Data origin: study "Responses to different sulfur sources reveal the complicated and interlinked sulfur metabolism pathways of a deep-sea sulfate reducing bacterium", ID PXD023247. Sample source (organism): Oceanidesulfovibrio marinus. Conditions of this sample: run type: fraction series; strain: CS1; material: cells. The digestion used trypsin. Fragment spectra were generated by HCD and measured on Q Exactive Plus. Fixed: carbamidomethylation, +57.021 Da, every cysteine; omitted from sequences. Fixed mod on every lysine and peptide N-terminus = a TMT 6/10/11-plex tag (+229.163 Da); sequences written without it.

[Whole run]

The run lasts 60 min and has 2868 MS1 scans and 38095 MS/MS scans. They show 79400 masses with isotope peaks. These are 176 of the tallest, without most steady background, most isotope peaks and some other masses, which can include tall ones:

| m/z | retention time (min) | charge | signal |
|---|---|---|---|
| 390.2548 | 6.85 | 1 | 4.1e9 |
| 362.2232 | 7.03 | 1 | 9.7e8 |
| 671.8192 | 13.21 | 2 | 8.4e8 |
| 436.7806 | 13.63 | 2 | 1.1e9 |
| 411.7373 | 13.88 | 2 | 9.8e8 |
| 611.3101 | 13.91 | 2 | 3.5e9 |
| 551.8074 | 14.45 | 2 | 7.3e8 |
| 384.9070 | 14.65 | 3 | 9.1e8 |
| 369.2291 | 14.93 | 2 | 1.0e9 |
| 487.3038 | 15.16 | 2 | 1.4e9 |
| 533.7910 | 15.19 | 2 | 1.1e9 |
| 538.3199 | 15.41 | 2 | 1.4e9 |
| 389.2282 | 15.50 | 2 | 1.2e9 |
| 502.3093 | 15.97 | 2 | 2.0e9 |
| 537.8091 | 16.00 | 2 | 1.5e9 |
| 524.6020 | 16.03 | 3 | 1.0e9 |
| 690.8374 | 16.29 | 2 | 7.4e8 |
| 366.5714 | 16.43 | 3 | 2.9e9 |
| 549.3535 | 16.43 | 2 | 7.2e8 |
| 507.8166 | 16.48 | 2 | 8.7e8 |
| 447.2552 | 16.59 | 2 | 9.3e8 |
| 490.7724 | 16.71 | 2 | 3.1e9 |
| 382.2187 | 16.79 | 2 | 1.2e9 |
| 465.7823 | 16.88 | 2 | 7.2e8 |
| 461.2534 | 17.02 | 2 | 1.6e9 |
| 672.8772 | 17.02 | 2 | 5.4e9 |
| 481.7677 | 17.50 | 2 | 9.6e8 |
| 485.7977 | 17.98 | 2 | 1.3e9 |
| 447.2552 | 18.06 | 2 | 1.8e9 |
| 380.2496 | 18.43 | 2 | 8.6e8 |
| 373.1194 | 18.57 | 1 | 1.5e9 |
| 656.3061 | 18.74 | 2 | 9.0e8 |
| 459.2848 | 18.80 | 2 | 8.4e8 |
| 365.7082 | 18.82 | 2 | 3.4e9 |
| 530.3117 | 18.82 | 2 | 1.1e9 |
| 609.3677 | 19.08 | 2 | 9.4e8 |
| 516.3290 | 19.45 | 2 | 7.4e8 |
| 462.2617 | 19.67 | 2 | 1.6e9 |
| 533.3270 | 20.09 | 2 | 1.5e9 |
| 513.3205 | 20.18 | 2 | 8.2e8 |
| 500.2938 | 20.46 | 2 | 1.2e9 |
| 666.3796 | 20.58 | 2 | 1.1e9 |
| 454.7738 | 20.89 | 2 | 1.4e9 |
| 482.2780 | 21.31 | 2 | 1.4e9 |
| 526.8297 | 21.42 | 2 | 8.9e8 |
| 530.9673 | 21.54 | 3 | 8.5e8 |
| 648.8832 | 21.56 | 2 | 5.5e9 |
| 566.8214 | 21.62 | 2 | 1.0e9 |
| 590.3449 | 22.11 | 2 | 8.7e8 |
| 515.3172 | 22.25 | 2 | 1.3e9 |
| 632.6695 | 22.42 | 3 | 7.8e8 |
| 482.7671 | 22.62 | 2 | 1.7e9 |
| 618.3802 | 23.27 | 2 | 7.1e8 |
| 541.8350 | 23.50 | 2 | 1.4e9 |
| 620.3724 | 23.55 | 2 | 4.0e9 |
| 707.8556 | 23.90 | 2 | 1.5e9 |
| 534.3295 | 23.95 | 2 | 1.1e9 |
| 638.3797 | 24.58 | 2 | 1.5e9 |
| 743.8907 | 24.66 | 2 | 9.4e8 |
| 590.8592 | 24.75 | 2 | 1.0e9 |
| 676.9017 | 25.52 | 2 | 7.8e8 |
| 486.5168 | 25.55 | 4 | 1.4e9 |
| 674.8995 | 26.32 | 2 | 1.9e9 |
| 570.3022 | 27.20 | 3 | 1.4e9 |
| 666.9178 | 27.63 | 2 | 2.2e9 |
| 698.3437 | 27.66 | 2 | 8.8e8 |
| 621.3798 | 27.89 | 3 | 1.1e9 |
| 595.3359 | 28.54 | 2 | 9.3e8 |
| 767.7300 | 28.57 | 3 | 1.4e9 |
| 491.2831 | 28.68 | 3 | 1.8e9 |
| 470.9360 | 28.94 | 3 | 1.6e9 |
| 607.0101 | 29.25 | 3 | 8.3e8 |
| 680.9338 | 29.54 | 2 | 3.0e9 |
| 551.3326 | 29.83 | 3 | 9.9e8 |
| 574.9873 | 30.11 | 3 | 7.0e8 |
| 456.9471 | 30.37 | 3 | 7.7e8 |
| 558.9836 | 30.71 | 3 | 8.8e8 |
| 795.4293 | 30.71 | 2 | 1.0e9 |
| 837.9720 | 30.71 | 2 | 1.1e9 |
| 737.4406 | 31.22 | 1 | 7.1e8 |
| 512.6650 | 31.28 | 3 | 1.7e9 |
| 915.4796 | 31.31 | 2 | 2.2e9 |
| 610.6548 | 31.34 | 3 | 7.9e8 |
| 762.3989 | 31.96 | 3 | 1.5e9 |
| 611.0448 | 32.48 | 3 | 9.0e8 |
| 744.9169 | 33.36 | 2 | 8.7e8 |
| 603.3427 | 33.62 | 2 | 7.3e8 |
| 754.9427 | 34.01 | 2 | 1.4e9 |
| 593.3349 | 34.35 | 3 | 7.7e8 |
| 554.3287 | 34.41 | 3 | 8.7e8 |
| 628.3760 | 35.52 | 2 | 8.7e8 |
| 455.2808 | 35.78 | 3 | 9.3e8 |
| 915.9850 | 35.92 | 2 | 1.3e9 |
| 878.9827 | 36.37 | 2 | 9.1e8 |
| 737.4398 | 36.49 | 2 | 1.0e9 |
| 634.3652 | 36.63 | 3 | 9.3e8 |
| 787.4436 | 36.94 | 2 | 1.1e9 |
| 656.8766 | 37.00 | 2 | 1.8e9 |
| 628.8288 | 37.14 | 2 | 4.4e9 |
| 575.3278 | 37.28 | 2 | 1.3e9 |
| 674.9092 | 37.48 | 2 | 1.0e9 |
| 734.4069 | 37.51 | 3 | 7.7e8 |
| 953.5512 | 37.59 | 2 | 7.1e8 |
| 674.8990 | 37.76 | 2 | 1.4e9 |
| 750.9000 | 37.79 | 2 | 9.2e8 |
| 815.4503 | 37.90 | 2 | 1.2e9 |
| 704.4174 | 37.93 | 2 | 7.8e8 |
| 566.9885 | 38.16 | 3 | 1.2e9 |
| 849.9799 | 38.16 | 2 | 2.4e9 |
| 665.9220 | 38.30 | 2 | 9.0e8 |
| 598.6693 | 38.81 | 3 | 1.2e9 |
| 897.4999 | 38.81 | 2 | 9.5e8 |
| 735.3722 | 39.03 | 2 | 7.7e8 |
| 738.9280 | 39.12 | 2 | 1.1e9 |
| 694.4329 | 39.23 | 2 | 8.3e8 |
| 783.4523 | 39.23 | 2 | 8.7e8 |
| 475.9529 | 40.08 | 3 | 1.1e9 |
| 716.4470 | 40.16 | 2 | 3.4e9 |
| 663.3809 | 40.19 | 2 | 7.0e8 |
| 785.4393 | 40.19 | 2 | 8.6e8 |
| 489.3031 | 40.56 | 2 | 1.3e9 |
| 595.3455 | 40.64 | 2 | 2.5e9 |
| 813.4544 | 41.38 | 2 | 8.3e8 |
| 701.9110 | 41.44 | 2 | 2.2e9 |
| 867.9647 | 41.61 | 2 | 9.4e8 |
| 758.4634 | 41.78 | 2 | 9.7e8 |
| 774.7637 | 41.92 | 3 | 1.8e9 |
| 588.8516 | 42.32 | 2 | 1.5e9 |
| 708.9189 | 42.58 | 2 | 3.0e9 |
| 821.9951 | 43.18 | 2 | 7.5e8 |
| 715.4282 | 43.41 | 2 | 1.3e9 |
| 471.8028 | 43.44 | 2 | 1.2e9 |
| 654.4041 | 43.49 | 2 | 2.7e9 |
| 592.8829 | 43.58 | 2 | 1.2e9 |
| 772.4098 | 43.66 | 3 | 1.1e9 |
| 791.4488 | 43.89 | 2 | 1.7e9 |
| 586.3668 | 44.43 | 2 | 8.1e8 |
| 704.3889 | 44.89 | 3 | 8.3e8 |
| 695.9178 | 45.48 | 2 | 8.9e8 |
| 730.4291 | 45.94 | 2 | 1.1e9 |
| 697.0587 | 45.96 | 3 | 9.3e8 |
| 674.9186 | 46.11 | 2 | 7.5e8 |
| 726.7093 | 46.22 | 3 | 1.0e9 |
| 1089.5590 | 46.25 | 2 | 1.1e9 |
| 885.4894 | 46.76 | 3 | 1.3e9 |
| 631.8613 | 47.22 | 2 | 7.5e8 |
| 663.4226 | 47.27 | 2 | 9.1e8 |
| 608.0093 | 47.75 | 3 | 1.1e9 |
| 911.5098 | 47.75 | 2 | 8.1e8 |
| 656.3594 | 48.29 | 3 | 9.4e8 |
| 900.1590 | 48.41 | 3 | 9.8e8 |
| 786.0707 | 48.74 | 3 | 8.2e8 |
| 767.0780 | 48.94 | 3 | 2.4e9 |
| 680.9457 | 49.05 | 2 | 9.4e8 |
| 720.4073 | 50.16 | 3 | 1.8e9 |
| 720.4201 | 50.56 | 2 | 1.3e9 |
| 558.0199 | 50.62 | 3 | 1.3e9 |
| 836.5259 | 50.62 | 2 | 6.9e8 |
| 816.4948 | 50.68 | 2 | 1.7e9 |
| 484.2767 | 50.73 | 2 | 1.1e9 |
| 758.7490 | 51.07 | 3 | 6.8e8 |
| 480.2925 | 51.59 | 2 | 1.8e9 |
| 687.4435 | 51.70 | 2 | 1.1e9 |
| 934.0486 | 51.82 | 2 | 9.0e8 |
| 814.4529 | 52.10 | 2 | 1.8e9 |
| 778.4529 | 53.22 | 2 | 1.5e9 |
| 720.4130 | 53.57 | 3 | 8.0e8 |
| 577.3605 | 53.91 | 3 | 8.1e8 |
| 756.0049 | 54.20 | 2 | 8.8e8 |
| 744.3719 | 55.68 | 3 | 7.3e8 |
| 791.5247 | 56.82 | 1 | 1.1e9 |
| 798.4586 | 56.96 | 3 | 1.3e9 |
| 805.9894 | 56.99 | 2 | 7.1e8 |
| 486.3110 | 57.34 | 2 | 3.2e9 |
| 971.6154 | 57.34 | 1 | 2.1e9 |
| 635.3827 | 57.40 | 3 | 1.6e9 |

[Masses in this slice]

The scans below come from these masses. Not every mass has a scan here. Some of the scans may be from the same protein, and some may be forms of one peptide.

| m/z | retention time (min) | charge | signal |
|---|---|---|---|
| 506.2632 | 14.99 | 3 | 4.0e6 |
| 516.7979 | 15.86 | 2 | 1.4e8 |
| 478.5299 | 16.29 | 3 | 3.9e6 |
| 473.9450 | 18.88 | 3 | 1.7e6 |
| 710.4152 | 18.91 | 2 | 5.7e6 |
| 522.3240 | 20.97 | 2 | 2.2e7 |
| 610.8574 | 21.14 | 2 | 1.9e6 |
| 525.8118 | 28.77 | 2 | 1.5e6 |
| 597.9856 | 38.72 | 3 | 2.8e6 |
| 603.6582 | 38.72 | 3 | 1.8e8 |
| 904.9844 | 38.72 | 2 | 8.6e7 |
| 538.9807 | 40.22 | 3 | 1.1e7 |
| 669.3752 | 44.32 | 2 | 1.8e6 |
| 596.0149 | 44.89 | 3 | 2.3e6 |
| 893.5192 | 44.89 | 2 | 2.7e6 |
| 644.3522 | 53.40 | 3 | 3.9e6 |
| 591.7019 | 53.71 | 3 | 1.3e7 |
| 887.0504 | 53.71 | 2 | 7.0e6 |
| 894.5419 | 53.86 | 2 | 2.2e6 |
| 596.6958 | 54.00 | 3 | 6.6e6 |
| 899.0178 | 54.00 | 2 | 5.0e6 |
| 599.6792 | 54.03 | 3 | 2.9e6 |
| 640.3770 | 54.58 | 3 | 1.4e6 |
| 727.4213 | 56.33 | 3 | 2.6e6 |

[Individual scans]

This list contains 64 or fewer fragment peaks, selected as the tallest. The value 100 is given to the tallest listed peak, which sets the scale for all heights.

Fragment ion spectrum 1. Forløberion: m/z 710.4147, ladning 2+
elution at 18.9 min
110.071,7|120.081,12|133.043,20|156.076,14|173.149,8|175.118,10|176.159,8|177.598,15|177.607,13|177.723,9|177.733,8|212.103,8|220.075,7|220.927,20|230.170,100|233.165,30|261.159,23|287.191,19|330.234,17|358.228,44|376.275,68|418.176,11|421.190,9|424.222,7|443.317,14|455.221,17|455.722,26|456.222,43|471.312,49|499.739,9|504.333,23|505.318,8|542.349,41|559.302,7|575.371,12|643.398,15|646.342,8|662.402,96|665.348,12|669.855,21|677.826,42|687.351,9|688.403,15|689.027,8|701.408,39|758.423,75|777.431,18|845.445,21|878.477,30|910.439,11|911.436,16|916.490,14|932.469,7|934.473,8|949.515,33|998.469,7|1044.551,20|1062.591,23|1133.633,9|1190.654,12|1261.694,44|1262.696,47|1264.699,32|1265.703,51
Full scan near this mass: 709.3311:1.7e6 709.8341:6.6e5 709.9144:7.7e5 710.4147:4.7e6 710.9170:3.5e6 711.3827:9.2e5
What each peak is:
376.275 y1 +K
504.333 y2 +Q
575.371 y3 +A
662.402 y4 +S
777.431 y5 +D
878.477 y6 +T
949.515 y7 +A
1062.591 y8 +L
1133.633 y9 +A
287.191 b1 +G
358.228 b2 +A
471.312 b3 +L
542.349 b4 +A
643.398 b5 +T
758.423 b6 +D
916.490 b8 +SA
1044.551 b9 +Q
330.234 a2
443.317 a3
701.408 parent-18^2
230.170 cleaved tag
Likeliest peptide: GALATDSAQK
Estimated confidence: secure, 99%
Other candidates: none
Protein: Lipoprotein (E8L03_05390, A0ABX6NCU0)

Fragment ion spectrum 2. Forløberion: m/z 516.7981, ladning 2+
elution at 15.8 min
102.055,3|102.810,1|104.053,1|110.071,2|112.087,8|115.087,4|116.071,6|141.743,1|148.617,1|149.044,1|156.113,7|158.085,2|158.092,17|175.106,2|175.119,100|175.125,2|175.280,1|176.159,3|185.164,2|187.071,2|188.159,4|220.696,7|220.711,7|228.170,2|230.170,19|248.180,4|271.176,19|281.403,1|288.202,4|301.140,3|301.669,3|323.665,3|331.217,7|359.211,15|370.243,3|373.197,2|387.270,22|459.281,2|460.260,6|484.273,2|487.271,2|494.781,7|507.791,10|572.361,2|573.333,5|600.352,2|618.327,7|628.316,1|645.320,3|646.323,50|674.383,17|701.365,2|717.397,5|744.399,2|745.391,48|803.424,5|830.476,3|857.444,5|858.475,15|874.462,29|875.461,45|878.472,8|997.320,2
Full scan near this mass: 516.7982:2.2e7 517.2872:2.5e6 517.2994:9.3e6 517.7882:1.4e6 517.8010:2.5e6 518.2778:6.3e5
What each peak is:
175.119 y1 +R
288.202 y2 +L
387.270 y3 +V
573.333 y5 +GE
674.383 y6 +T
359.211 b1 +E
460.260 b2 +T
646.323 b4 +GE
745.391 b5 +V
858.475 b6 +L
158.092 y1-17
271.176 y2-17
370.243 y3-17
628.316 b4-18
331.217 a1
618.327 a4
717.397 a5
830.476 a6
507.791 parent-18^2
187.071 internal GE
102.055 Imm-E
112.087 Imm-R-17
230.170 cleaved tag
Likeliest peptide: ETGEVLR
Estimated confidence: favoured, 70%
Other candidates: none
Protein: Aryl sulfotransferase (E8L03_13135, A0ABX6NJB9), if the peptide is right

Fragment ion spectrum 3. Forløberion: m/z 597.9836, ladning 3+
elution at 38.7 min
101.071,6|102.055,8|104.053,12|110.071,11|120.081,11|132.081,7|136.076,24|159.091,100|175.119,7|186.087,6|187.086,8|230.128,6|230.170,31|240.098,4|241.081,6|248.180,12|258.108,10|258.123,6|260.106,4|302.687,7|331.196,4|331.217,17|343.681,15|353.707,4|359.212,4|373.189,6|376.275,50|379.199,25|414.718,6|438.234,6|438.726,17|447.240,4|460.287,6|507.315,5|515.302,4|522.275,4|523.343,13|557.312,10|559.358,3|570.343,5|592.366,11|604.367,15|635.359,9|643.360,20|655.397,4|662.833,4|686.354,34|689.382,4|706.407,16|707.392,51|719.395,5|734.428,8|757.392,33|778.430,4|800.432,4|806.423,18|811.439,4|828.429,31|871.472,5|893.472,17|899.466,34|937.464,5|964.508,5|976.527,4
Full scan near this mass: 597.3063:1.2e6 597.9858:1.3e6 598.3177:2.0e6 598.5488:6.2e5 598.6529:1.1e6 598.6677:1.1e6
What each peak is:
376.275 y1 +K
523.343 y2 +F
707.392 y4 +N[-17.0265]S
893.472 y5 +W
447.240 y5^2
964.508 y6 +A
331.217 b1 +T
557.312 b3 +PE
686.354 b4 +E
757.392 b5 +A
828.429 b6 +A
899.466 b7 +A
592.366 y3-18
689.382 y4-18
438.234 y5-18^2
438.726 y5-17^2
800.432 a6
871.472 a7
230.128 internal AW-28
258.123 internal AW
102.055 Imm-E
120.081 Imm-F
159.091 Imm-W
230.170 cleaved tag
Likeliest peptide: TPEEAAAWN[-17.0265]SFK
Estimated confidence: favoured, 75%
Other candidates: none
Protein: HAMP domain-containing protein (E8L03_10470, A0ABX6NFI5), if the peptide is right

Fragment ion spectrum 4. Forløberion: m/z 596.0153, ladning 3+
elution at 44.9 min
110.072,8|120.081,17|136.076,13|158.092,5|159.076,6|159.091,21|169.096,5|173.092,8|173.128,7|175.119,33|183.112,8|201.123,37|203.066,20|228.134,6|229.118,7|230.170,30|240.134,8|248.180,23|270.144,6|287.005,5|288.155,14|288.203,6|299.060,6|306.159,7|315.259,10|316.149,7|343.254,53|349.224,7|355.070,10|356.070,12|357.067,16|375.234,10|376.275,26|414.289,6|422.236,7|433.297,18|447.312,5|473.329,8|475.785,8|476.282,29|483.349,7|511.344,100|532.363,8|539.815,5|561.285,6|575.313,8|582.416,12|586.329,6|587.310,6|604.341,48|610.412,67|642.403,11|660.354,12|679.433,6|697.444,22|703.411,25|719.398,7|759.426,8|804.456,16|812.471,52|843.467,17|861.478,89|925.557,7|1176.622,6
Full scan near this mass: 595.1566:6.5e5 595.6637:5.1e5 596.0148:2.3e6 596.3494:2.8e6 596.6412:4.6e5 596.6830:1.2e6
What each peak is:
175.119 y1 +R
288.203 y2 +I
375.234 y3 +S
476.282 y4 +T
604.341 y5 +Q
703.411 y6 +V
804.456 y7 +T
861.478 y8 +G
1176.622 y11 +SN[+0.9840]L
343.254 b1 +L
511.344 b3 +PA
610.412 b4 +V
697.444 b5 +S
812.471 b6 +N[+0.9840]
925.557 b7 +L
158.092 y1-17
586.329 y5-18
587.310 y5-17
843.467 y8-18
422.236 y8-18^2
679.433 b5-18
315.259 a1
483.349 a3
582.416 a4
159.076 internal GT
169.096 internal PA
173.128 internal TV-28
183.112 internal TV-18
201.123 internal TV
203.066 internal SN[+0.9840]
228.134 internal VQ
229.118 internal N[+0.9840]L
316.149 internal SN[+0.9840]L
230.170 cleaved tag
Likeliest peptide: LPAVSN[+0.9840]LGTVQTSIR
Estimated confidence: secure, 99%
Other candidates: none
Protein: HAMP domain-containing protein (E8L03_10470, A0ABX6NFI5)

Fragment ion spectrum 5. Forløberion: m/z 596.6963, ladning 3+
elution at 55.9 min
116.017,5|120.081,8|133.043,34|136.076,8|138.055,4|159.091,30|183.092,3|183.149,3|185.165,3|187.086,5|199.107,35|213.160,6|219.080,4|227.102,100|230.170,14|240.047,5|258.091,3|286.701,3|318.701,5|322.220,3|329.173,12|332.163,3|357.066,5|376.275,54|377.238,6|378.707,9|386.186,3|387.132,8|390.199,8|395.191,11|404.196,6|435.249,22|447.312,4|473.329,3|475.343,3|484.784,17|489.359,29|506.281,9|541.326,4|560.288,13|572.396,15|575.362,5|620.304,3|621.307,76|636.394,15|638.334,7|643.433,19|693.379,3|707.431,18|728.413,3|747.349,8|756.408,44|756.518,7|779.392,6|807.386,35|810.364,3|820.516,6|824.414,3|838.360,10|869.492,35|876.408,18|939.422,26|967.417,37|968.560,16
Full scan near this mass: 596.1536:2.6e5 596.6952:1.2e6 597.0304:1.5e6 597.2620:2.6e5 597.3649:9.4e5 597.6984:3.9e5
What each peak is:
376.275 y1 +K
489.359 y2 +L
636.394 y3 +M[+15.9949]
318.701 y3^2
707.431 y4 +A
820.516 y5 +L
560.288 b3 +SNE
756.408 b5 +PV
869.492 b6 +I
968.560 b7 +V
572.396 y3-64
286.701 y3-64^2
643.433 y4-64
756.518 y5-64
728.413 a5
575.362 parent-64^3
332.163 internal LAM[+15.9949]
230.170 cleaved tag
Likeliest peptide: SNEPVIVLAM[+15.9949]LK
Estimated confidence: secure, 99%
Other candidates: none
Protein: Antibiotic biosynthesis monooxygenase (E8L03_01055, A0ABX6NAH4)

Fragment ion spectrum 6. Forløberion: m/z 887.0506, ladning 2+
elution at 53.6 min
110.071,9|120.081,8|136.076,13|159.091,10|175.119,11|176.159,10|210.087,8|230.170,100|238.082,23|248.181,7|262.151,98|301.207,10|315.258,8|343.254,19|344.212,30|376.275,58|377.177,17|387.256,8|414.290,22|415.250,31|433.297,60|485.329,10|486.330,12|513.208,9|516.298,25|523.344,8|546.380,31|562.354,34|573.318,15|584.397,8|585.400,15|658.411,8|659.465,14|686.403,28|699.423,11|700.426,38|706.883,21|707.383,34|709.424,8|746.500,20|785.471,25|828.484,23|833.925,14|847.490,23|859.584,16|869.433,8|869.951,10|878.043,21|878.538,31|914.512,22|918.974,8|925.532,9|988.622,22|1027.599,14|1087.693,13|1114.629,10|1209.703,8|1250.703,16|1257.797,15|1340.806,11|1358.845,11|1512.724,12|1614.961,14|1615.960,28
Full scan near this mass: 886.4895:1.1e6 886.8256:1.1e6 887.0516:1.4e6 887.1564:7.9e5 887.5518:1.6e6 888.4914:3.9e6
What each peak is:
376.275 y1 +K
433.297 y2 +G
546.380 y3 +L
659.465 y4 +L
746.500 y5 +S
859.584 y6 +L
988.622 y7 +E
1087.693 y8 +V
1257.797 y10 +GL
1358.845 y11 +T
344.212 b1 +N
415.250 b2 +A
516.298 b3 +T
573.318 b4 +G
686.403 b5 +L
785.471 b6 +V
914.512 b7 +E
1027.599 b8 +L
1114.629 b9 +S
1340.806 b11 +LL
1209.703 b10-18
387.256 a2
658.411 a5
878.043 parent-18^2
878.538 parent-17^2
230.170 cleaved tag
Likeliest peptide: NATGLVELSLLGK
Estimated confidence: secure, 99%
Other candidates: none
Protein: Aryl sulfotransferase (E8L03_13135, A0ABX6NJB9)

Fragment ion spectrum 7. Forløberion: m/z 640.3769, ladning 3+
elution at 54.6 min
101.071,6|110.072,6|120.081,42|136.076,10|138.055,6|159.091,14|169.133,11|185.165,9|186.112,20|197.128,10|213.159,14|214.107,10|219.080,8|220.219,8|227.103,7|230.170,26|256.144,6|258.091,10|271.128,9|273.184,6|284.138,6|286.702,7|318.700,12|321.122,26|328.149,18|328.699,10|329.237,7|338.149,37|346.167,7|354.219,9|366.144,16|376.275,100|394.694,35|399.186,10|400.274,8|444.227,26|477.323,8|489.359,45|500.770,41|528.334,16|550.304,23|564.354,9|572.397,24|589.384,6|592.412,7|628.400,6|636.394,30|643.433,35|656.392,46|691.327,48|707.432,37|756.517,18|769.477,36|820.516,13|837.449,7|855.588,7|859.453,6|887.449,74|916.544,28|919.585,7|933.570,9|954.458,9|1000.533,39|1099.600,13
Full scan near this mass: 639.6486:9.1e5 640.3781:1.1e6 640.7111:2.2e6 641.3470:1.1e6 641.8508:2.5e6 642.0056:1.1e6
Against scan 5, this peptide measures about 131.04 Da heavier. Shared peaks include scan 5's y1, y2, y3, y3^2, y4 and y5. Moved by the same mass: that scan's b3 to 691.327 (b4 here), b5 to 887.449 (b6 here), b6 to 1000.533 (b7 here), b7 to 1099.600 (b8 here).
What each peak is:
376.275 y1 +K
489.359 y2 +L
636.394 y3 +M[+15.9949]
318.700 y3^2
707.432 y4 +A
354.219 y4^2
820.516 y5 +L
919.585 y6 +V
691.327 b4
887.449 b6 +PV
1000.533 b7 +I
1099.600 b8 +V
572.397 y3-64
286.702 y3-64^2
643.433 y4-64
756.517 y5-64
855.588 y6-64
859.453 a6
230.170 cleaved tag
Likeliest peptide: MSNEPVIVLAM[+15.9949]LK
Estimated confidence: secure, 99%
Other candidates: none
Protein: Antibiotic biosynthesis monooxygenase (E8L03_01055, A0ABX6NAH4)

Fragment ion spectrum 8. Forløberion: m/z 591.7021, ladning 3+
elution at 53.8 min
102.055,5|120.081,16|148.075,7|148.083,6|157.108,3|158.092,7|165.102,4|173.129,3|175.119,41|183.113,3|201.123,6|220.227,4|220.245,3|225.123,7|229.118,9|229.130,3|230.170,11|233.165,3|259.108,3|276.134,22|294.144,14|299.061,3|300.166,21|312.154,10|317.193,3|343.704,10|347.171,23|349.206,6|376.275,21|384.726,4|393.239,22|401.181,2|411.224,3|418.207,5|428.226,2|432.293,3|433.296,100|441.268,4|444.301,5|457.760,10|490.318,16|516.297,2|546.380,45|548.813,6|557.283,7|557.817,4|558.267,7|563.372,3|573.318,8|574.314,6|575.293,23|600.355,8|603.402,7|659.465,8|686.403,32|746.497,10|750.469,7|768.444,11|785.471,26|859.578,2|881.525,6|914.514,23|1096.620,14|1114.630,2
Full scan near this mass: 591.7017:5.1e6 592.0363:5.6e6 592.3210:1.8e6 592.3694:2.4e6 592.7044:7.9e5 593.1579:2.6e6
The same neutral mass as scan 6, at another charge and at about the same time. Shared peaks include scan 6's b7, b9, y1, y2, y3, y4, y5 and y6.
What each peak is:
376.275 y1 +K
433.296 y2 +G
546.380 y3 +L
659.465 y4 +L
746.497 y5 +S
859.578 y6 +L
516.297 b3 +NAT
573.318 b4 +G
686.403 b5 +L
785.471 b6 +V
914.514 b7 +E
1114.630 b9 +LS
768.444 b6-17
1096.620 b9-18
173.129 internal LS-28
183.113 internal LS-18
201.123 internal LS
229.118 internal VE
102.055 Imm-E
230.170 cleaved tag
Likeliest peptide: NATGLVELSLLGK
Estimated confidence: secure, 99%
Other candidates: none
Protein: Aryl sulfotransferase (E8L03_13135, A0ABX6NJB9)

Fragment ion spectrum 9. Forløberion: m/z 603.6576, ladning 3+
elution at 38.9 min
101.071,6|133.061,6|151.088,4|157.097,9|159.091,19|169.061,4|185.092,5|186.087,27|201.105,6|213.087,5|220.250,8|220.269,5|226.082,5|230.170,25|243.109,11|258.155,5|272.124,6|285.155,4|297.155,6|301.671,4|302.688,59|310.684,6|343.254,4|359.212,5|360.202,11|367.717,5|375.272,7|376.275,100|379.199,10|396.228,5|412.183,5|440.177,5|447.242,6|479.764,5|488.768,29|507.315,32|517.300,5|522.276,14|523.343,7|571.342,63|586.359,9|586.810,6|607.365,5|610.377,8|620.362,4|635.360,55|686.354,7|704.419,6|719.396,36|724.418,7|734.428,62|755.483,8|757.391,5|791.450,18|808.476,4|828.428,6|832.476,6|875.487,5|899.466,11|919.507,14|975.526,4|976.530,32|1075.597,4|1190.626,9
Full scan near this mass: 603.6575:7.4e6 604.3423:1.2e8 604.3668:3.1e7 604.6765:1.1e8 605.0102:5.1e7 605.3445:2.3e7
What each peak is:
376.275 y1 +K
523.343 y2 +F
610.377 y3 +S
724.418 y4 +N
686.354 b4
757.391 b5 +A
828.428 b6 +A
899.466 b7 +A
447.242 y5-17^2
272.124 internal EAA
159.091 Imm-W
230.170 cleaved tag
Likeliest peptide: TPEEAAAWNSFK
Estimated confidence: secure, 99%
Other candidates: none
Protein: HAMP domain-containing protein (E8L03_10470, A0ABX6NFI5)
Further peaks fit a co-eluting peptide: EYLVGQGVDPM[+15.9949]K/3 at m/z 604.00, with b2 522.276, y3 620.362, b3 635.360, b4 734.428, b5 791.450, b6 919.507, b7 976.530, b8 1075.597, b9 1190.626

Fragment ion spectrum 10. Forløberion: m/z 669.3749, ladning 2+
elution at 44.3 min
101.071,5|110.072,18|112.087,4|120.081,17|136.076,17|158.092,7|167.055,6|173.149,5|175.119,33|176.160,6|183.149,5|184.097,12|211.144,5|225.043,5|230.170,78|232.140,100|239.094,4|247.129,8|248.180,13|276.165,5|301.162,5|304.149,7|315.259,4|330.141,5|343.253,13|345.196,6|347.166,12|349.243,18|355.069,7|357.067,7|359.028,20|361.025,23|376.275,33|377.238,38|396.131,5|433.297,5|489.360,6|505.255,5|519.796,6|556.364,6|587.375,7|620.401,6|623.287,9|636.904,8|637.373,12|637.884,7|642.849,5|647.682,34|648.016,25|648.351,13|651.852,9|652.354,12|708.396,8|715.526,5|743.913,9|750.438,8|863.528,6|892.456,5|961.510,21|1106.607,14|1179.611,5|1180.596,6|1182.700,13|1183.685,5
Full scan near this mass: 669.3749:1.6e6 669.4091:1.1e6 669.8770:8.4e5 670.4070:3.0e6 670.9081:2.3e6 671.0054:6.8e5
What each peak is:
175.119 y1 +R
232.140 y2 +G
347.166 y3 +N[+0.9840]
961.510 y8
377.238 b1 +F
587.375 b3 +PL
750.438 b4 +Y
863.528 b5 +L
1106.607 b7 +QN[+0.9840]
158.092 y1-17
330.141 y3-17
349.243 a1
101.071 Imm-Q
112.087 Imm-R-17
120.081 Imm-F
136.076 Imm-Y
230.170 cleaved tag
Likeliest peptide: FPLYLQN[+0.9840]GR
Estimated confidence: secure, 99%
Other candidates: none
Protein: DNA 3'-5' helicase (DQK91_12975, A0A6P1ZIV5)

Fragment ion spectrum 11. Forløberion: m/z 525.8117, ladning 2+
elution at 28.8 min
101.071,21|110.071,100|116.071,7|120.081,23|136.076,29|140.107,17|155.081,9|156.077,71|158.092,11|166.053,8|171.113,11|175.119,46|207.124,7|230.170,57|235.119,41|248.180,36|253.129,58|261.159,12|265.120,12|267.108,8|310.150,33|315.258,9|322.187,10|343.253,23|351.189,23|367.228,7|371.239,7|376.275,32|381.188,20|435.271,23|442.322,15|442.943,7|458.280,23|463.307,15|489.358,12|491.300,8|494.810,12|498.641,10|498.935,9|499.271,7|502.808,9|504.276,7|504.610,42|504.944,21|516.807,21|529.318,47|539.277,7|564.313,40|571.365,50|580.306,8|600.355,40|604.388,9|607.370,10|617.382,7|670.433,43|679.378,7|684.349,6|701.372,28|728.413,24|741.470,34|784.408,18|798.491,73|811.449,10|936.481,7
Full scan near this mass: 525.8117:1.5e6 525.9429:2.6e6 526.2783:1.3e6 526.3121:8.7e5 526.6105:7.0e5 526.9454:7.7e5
What each peak is:
156.077 y1 +H
253.129 y2 +P
310.150 y3 +G
381.188 y4 +A
343.253 b1 +L
442.322 b2 +V
571.365 b3 +E
670.433 b4 +V
741.470 b5 +A
798.491 b6 +G
235.119 y2-18
315.258 a1
516.807 parent-18^2
110.071 Imm-H
230.170 cleaved tag
Likeliest peptide: LVEVAGPH
Estimated confidence: secure, 99%
Other candidates: none
Protein: Antibiotic biosynthesis monooxygenase (E8L03_01055, A0ABX6NAH4)

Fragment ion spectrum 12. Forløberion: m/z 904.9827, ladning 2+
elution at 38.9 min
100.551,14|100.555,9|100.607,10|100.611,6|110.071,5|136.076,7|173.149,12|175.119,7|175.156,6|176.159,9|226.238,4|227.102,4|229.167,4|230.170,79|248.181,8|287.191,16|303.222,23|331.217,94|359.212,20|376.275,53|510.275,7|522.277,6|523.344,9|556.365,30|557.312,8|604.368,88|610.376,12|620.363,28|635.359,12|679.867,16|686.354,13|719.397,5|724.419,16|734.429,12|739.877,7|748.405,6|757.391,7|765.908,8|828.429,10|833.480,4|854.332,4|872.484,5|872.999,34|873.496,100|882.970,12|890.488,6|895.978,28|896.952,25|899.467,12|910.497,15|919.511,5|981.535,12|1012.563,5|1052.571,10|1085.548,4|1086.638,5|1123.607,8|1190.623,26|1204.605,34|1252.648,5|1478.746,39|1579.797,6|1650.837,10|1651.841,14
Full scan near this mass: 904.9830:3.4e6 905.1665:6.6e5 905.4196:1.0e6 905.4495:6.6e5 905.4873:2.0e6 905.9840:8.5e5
The same neutral mass as scan 9, at another charge and at about the same time. The peaks in common include scan 9's b4, b5, b6, b7, y1, y2, y3 and y4.
What each peak is:
376.275 y1 +K
523.344 y2 +F
610.376 y3 +S
724.419 y4 +N
910.497 y5 +W
981.535 y6 +A
1052.571 y7 +A
1123.607 y8 +A
1252.648 y9 +E
1478.746 y11 +PE
739.877 y11^2
331.217 b1 +T
557.312 b3 +PE
686.354 b4 +E
757.391 b5 +A
828.429 b6 +A
899.467 b7 +A
1085.548 b8 +W
303.222 a1
895.978 parent-18^2
230.170 cleaved tag
Likeliest peptide: TPEEAAAWNSFK
Estimated confidence: secure, 99%
Other candidates: none
Protein: HAMP domain-containing protein (E8L03_10470, A0ABX6NFI5)

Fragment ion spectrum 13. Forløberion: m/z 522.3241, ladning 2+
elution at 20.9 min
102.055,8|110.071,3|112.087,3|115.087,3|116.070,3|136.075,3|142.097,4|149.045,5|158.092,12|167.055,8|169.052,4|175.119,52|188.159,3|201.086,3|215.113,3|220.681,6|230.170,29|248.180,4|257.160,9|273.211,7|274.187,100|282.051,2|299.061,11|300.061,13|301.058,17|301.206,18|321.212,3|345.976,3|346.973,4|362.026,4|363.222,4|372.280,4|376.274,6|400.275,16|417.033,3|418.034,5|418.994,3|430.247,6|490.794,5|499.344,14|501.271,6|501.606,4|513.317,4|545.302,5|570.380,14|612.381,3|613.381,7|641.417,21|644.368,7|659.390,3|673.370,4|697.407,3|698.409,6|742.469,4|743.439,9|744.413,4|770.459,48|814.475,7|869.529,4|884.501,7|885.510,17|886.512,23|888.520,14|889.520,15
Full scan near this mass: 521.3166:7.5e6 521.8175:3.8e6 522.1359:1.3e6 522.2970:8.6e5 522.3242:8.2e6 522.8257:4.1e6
What each peak is:
175.119 y1 +R
274.187 y2 +V
545.302 y5 +AAE
644.368 y6 +V
743.439 y7 +V
301.206 b1 +A
400.275 b2 +V
499.344 b3 +V
570.380 b4 +A
641.417 b5 +A
770.459 b6 +E
869.529 b7 +V
158.092 y1-17
257.160 y2-17
363.222 y7-18^2
273.211 a1
372.280 a2
742.469 a6
513.317 parent-18^2
201.086 internal AE
102.055 Imm-E
112.087 Imm-R-17
230.170 cleaved tag
Likeliest peptide: AVVAAEVR
Estimated confidence: secure, 99%
Other candidates: none
Protein: HAMP domain-containing protein (E8L03_10470, A0ABX6NFI5)

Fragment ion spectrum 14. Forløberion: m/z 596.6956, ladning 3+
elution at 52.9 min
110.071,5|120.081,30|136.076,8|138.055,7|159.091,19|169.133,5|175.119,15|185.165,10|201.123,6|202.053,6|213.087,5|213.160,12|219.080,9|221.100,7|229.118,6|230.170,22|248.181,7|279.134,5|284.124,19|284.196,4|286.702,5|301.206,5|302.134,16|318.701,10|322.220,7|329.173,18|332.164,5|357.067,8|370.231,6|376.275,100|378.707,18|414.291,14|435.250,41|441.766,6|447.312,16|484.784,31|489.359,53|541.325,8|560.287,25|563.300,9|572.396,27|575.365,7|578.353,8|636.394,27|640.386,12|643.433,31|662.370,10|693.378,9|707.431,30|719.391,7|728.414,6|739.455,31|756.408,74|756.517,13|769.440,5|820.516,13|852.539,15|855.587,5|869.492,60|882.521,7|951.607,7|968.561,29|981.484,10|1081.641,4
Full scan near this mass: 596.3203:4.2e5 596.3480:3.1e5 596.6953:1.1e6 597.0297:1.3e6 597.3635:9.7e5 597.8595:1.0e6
The same precursor as scan 5, but 3 min earlier. Shared peaks include scan 5's b6, b7, y1, y2, y3, y3^2, y4 and y5.
What each peak is:
376.275 y1 +K
489.359 y2 +L
636.394 y3 +M[+15.9949]
318.701 y3^2
707.431 y4 +A
820.516 y5 +L
560.287 b3 +SNE
756.408 b5 +PV
869.492 b6 +I
968.561 b7 +V
1081.641 b8 +L
572.396 y3-64
286.702 y3-64^2
643.433 y4-64
756.517 y5-64
855.587 y6-64
728.414 a5
575.365 parent-64^3
185.165 internal VI-28
213.160 internal VI
219.080 internal AM[+15.9949]
284.196 internal VLA
332.164 internal LAM[+15.9949]
230.170 cleaved tag
Likeliest peptide: SNEPVIVLAM[+15.9949]LK
Estimated confidence: secure, 99%
Other candidates: none
Protein: Antibiotic biosynthesis monooxygenase (E8L03_01055, A0ABX6NAH4)

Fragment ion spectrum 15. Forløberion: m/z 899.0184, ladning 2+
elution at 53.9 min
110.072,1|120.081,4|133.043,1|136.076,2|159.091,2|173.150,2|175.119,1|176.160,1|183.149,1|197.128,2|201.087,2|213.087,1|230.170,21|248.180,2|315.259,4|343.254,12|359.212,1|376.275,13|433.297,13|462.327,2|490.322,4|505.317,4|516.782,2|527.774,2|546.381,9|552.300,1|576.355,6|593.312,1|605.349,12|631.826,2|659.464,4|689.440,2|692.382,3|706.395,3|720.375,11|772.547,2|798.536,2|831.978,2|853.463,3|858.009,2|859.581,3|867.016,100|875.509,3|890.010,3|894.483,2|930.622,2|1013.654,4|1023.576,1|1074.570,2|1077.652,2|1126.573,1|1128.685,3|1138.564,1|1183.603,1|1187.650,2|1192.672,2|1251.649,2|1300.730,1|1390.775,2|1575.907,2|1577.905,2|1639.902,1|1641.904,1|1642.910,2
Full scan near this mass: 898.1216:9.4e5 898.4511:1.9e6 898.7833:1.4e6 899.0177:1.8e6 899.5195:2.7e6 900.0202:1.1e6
What each peak is:
376.275 y1 +K
433.297 y2 +G
546.381 y3 +L
659.464 y4 +I
772.547 y5 +L
859.581 y6 +S
930.622 y7 +A
1077.652 y8 +M[+15.9949]
1192.672 y9 +D
343.254 b1 +L
490.322 b2 +F
605.349 b3 +D
720.375 b4 +D
1138.564 b8
1251.649 b9 +I
1013.654 y8-64
1128.685 y9-64
1390.775 y11-64
1074.570 b8-64
1187.650 b9-64
1300.730 b10-64
315.259 a1
462.327 a2
692.382 a4
867.016 parent-64^2
890.010 parent-18^2
120.081 Imm-F
230.170 cleaved tag
Likeliest peptide: LFDDM[+15.9949]ASLILGK
Estimated confidence: secure, 99%
Other candidates: none
Protein: HAMP domain-containing protein (E8L03_10470, A0ABX6NFI5)
Further peaks fit a co-eluting peptide: DFTLFSGGAGGAEACFGEIAEK/3 at m/z 898.12, with y2 505.317, y3 576.355, b3 593.312, y4 689.440, b4 706.395, b5 853.463

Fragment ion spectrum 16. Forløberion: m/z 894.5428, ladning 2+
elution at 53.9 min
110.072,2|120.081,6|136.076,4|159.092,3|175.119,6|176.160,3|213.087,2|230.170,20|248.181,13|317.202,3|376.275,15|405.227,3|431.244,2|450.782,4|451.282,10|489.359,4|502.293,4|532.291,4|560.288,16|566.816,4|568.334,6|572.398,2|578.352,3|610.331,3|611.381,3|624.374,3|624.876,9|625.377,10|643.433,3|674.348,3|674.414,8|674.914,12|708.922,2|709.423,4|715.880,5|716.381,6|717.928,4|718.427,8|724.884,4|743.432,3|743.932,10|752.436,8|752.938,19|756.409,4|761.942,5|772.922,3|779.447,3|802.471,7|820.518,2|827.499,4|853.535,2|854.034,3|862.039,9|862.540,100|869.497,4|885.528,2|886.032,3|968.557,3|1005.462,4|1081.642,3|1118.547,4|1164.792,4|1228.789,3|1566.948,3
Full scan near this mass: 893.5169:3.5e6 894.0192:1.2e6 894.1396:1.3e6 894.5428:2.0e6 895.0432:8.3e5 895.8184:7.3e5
Same neutral mass as scan 5, at another charge, but 2 min earlier. The peaks in common include scan 5's b3, b5, b6, b7, y1, y2 and y5.
What each peak is:
376.275 y1 +K
489.359 y2 +L
820.518 y5 +LAM[+15.9949]
1228.789 y9
317.202 b1 +S
431.244 b2 +N
560.288 b3 +E
756.409 b5 +PV
869.497 b6 +I
968.557 b7 +V
1081.642 b8 +L
572.398 y3-64
643.433 y4-64
1164.792 y9-64
532.291 a3
862.540 parent-64^2
885.528 parent-18^2
886.032 parent-17^2
230.170 cleaved tag
Likeliest peptide: SNEPVIVLAM[+15.9949]LK
Estimated confidence: secure, 99%
Other candidates: none
Protein: Antibiotic biosynthesis monooxygenase (E8L03_01055, A0ABX6NAH4)

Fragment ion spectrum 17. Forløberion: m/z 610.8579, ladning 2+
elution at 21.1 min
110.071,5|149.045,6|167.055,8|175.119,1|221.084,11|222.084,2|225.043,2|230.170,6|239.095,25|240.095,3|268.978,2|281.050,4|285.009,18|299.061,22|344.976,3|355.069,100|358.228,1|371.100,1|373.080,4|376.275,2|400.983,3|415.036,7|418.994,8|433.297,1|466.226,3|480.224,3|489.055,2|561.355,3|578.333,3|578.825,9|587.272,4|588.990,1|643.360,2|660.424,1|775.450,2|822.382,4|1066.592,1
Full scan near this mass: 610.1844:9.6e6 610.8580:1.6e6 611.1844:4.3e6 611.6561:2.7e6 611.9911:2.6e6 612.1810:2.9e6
What each peak is:
376.275 y1 +K
358.228 b1 +Q
643.360 b4 +AVD
230.170 cleaved tag
Likeliest peptide: QAVDAMK
Estimated confidence: uncertain, 45%
Other candidates: none
Protein: HAMP domain-containing protein (E8L03_10470, A0ABX6NFI5), if the peptide is right

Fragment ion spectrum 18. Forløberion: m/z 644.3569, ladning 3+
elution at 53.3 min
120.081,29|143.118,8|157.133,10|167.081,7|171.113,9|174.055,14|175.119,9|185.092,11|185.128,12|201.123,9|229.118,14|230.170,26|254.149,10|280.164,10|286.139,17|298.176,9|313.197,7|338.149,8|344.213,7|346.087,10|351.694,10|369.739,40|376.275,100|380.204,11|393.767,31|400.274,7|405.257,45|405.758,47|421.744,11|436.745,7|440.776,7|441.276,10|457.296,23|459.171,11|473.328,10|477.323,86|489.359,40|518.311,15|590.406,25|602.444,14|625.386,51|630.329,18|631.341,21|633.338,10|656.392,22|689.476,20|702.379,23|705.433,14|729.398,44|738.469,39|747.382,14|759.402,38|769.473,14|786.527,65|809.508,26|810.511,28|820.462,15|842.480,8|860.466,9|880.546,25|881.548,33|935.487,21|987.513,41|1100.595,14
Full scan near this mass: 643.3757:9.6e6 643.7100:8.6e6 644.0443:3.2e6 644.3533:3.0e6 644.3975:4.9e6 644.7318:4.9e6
What each peak is:
175.119 y1 +R
518.311 y4 +MVL
633.338 y5 +N[+0.9840]
747.382 y6 +N
860.466 y7 +L
630.329 b4
729.398 b5 +V
842.480 b6 +L
230.170 cleaved tag
Likeliest peptide: DEVGVLASALNN[+0.9840]MVLR
Estimated confidence: probable, 85%
Other candidates: none
Protein: HAMP domain-containing protein (E8L03_10470, A0ABX6NFI5)

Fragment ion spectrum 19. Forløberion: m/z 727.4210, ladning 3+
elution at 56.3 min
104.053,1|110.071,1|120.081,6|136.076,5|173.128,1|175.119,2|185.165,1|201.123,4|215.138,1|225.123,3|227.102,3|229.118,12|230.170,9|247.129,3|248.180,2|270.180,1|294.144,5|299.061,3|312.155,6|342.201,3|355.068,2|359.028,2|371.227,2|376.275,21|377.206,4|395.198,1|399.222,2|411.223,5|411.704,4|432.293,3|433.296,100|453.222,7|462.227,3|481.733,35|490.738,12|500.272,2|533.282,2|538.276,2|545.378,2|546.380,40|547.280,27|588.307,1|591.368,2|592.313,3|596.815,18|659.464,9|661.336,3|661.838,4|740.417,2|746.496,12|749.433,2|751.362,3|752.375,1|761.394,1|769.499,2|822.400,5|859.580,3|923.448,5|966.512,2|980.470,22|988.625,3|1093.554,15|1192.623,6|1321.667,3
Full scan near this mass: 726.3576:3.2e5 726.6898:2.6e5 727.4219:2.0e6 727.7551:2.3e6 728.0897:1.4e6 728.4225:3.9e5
Relative to scan 6, the neutral mass is about 407.15 Da heavier. The peaks in common include scan 6's y1, y2, y3, y4, y5, y6 and y7. Shifted by that mass: that scan's b1 to 751.362 (b4 here), b2 to 822.400 (b5 here), b3 to 923.448 (b6 here), b4 to 980.470 (b7 here), b5 to 1093.554 (b8 here).
What each peak is:
376.275 y1 +K
433.296 y2 +G
546.380 y3 +L
659.464 y4 +L
746.496 y5 +S
859.580 y6 +L
988.625 y7 +E
377.206 b1 +M[+15.9949]
751.362 b4 +PYN
822.400 b5 +A
923.448 b6 +T
980.470 b7 +G
1093.554 b8 +L
1192.623 b9 +V
1321.667 b10 +E
173.128 internal LS-28
201.123 internal LS
229.118 internal VE
270.180 internal GLV
342.201 internal LVE
371.227 internal TGLV
399.222 internal GLVE
104.053 Imm-M
136.076 Imm-Y
230.170 cleaved tag
Likeliest peptide: M[+15.9949]PYNATGLVELSLLGK
Estimated confidence: secure, 99%
Other candidates: none
Protein: Aryl sulfotransferase (E8L03_13135, A0ABX6NJB9)

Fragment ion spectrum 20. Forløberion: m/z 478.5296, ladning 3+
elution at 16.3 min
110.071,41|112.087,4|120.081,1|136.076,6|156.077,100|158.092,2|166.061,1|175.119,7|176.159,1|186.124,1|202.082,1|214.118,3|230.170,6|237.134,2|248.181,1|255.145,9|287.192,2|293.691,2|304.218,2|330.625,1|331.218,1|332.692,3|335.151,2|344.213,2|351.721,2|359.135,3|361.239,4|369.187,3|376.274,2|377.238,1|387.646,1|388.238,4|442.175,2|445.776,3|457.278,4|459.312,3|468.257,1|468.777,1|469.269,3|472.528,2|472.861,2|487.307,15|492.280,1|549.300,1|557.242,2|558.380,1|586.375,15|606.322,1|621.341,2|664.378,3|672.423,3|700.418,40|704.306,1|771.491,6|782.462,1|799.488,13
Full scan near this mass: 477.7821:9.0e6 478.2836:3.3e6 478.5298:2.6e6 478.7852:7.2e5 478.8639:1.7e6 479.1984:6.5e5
What each peak is: -
Likeliest peptide: no reliable match

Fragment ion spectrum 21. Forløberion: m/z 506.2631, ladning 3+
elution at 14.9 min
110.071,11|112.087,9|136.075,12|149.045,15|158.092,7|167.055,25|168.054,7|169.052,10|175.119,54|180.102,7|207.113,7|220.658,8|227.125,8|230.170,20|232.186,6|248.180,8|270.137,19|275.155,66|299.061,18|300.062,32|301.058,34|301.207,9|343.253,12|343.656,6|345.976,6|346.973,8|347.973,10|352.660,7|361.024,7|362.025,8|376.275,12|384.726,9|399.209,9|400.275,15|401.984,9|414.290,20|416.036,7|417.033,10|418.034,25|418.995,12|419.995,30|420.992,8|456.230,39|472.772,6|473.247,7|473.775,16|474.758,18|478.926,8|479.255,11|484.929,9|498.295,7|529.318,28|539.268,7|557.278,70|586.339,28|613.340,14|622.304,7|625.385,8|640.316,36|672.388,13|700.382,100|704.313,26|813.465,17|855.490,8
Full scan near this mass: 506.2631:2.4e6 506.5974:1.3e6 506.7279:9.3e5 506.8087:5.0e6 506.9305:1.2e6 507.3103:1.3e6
What each peak is:
175.119 y1 +R
399.209 y3 +SH
456.230 y4 +G
557.278 y5 +T
704.313 y6 +M[+15.9949]
352.660 y6^2
343.253 b1 +L
414.290 b2 +A
529.318 b3 +N[+0.9840]
586.339 b4 +G
700.382 b5 +N
813.465 b6 +I
158.092 y1-17
539.268 y5-18
270.137 y5-18^2
640.316 y6-64
343.656 y6-18^2
672.388 a5
484.929 parent-64^3
110.071 Imm-H
112.087 Imm-R-17
230.170 cleaved tag
Likeliest peptide: LAN[+0.9840]GNIM[+15.9949]TGSHR
Estimated confidence: secure, 99%
Other candidates: none
Protein: Aryl sulfotransferase (E8L03_13135, A0ABX6NJB9)

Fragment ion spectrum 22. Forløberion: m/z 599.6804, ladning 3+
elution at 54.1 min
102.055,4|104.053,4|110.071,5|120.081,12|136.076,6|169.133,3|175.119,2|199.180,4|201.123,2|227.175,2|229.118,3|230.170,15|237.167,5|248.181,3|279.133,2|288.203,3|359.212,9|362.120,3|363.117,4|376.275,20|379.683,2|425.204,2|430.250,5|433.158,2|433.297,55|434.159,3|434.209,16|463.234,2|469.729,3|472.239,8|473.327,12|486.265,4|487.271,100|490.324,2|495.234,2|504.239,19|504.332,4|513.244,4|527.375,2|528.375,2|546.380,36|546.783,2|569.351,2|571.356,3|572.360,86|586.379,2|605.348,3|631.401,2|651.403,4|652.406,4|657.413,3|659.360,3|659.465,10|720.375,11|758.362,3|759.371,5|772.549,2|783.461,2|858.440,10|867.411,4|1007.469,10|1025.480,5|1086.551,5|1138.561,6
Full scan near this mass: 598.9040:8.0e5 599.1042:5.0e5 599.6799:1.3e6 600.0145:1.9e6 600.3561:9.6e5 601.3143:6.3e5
The same neutral mass as scan 15, at another charge and at about the same time. Shared peaks include scan 15's b3, b4, b8, y1, y2, y3, y4 and y5.
What each peak is:
376.275 y1 +K
433.297 y2 +G
546.380 y3 +L
659.465 y4 +I
772.549 y5 +L
490.324 b2 +LF
605.348 b3 +D
720.375 b4 +D
867.411 b5 +M[+15.9949]
1025.480 b7 +AS
1138.561 b8 +L
1007.469 b7-18
104.053 Imm-M
120.081 Imm-F
230.170 cleaved tag
Likeliest peptide: LFDDM[+15.9949]ASLILGK
Estimated confidence: secure, 99%
Other candidates: none
Protein: HAMP domain-containing protein (E8L03_10470, A0ABX6NFI5)

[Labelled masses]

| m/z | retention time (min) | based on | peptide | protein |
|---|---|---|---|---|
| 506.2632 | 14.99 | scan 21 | LAN[+0.9840]GNIM[+15.9949]TGSHR | Aryl sulfotransferase (A0ABX6NJB9) |
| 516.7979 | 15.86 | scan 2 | ETGEVLR (uncertain) | Aryl sulfotransferase (A0ABX6NJB9), if the peptide is right |
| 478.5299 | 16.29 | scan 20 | unassigned | - |
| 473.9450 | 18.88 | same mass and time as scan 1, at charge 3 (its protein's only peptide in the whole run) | GALATDSAQK | Lipoprotein (A0ABX6NCU0) (rests on one peptide) |
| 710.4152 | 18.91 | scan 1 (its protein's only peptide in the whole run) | GALATDSAQK | Lipoprotein (A0ABX6NCU0) (rests on one peptide) |
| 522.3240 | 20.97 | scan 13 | AVVAAEVR | HAMP domain-containing protein (A0ABX6NFI5) |
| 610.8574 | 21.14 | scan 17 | QAVDAMK (only a guess) | HAMP domain-containing protein (A0ABX6NFI5), if the peptide is right |
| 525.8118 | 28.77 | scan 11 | LVEVAGPH | Antibiotic biosynthesis monooxygenase (A0ABX6NAH4) |
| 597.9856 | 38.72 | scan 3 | TPEEAAAWN[-17.0265]SFK (uncertain) | HAMP domain-containing protein (A0ABX6NFI5), if the peptide is right |
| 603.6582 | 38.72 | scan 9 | TPEEAAAWNSFK | HAMP domain-containing protein (A0ABX6NFI5) |
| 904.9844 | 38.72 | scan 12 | TPEEAAAWNSFK | HAMP domain-containing protein (A0ABX6NFI5) |
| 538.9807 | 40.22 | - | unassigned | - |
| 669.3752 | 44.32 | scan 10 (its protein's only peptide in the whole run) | FPLYLQN[+0.9840]GR | DNA 3'-5' helicase (A0A6P1ZIV5) (rests on one peptide) |
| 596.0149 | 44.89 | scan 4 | LPAVSN[+0.9840]LGTVQTSIR | HAMP domain-containing protein (A0ABX6NFI5) |
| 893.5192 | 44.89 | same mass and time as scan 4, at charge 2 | LPAVSN[+0.9840]LGTVQTSIR | HAMP domain-containing protein (A0ABX6NFI5) |
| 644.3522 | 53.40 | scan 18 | DEVGVLASALNN[+0.9840]MVLR | HAMP domain-containing protein (A0ABX6NFI5) |
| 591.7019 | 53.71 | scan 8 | NATGLVELSLLGK | Aryl sulfotransferase (A0ABX6NJB9) |
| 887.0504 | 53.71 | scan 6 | NATGLVELSLLGK | Aryl sulfotransferase (A0ABX6NJB9) |
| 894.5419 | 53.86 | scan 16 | SNEPVIVLAM[+15.9949]LK | Antibiotic biosynthesis monooxygenase (A0ABX6NAH4) |
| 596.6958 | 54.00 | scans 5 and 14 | SNEPVIVLAM[+15.9949]LK | Antibiotic biosynthesis monooxygenase (A0ABX6NAH4) |
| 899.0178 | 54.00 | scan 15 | LFDDM[+15.9949]ASLILGK | HAMP domain-containing protein (A0ABX6NFI5) |
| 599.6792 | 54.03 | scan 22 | LFDDM[+15.9949]ASLILGK | HAMP domain-containing protein (A0ABX6NFI5) |
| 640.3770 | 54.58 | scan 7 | MSNEPVIVLAM[+15.9949]LK | Antibiotic biosynthesis monooxygenase (A0ABX6NAH4) |
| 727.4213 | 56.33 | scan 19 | M[+15.9949]PYNATGLVELSLLGK | Aryl sulfotransferase (A0ABX6NJB9) |

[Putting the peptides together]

- Scans 4, 9, 12, 13, 15, 18 and 22: 5 peptides of HAMP domain-containing protein (E8L03_10470, A0ABX6NFI5). These scans cover residues 47-61, 107-118, 267-278, 370-385 and 513-520 of its 685 residues. Scans 3 and 17 may belong here too.
- Scans 5, 7, 11, 14 and 16: 3 peptides of Antibiotic biosynthesis monooxygenase (E8L03_01055, A0ABX6NAH4). These scans cover residues 127-139 and 205-212 of its 226 residues.
- Scans 6, 8, 19 and 21: 3 peptides of Aryl sulfotransferase (E8L03_13135, A0ABX6NJB9). These scans cover residues 178-189 and 193-208 of its 626 residues. Scan 2 may belong here too.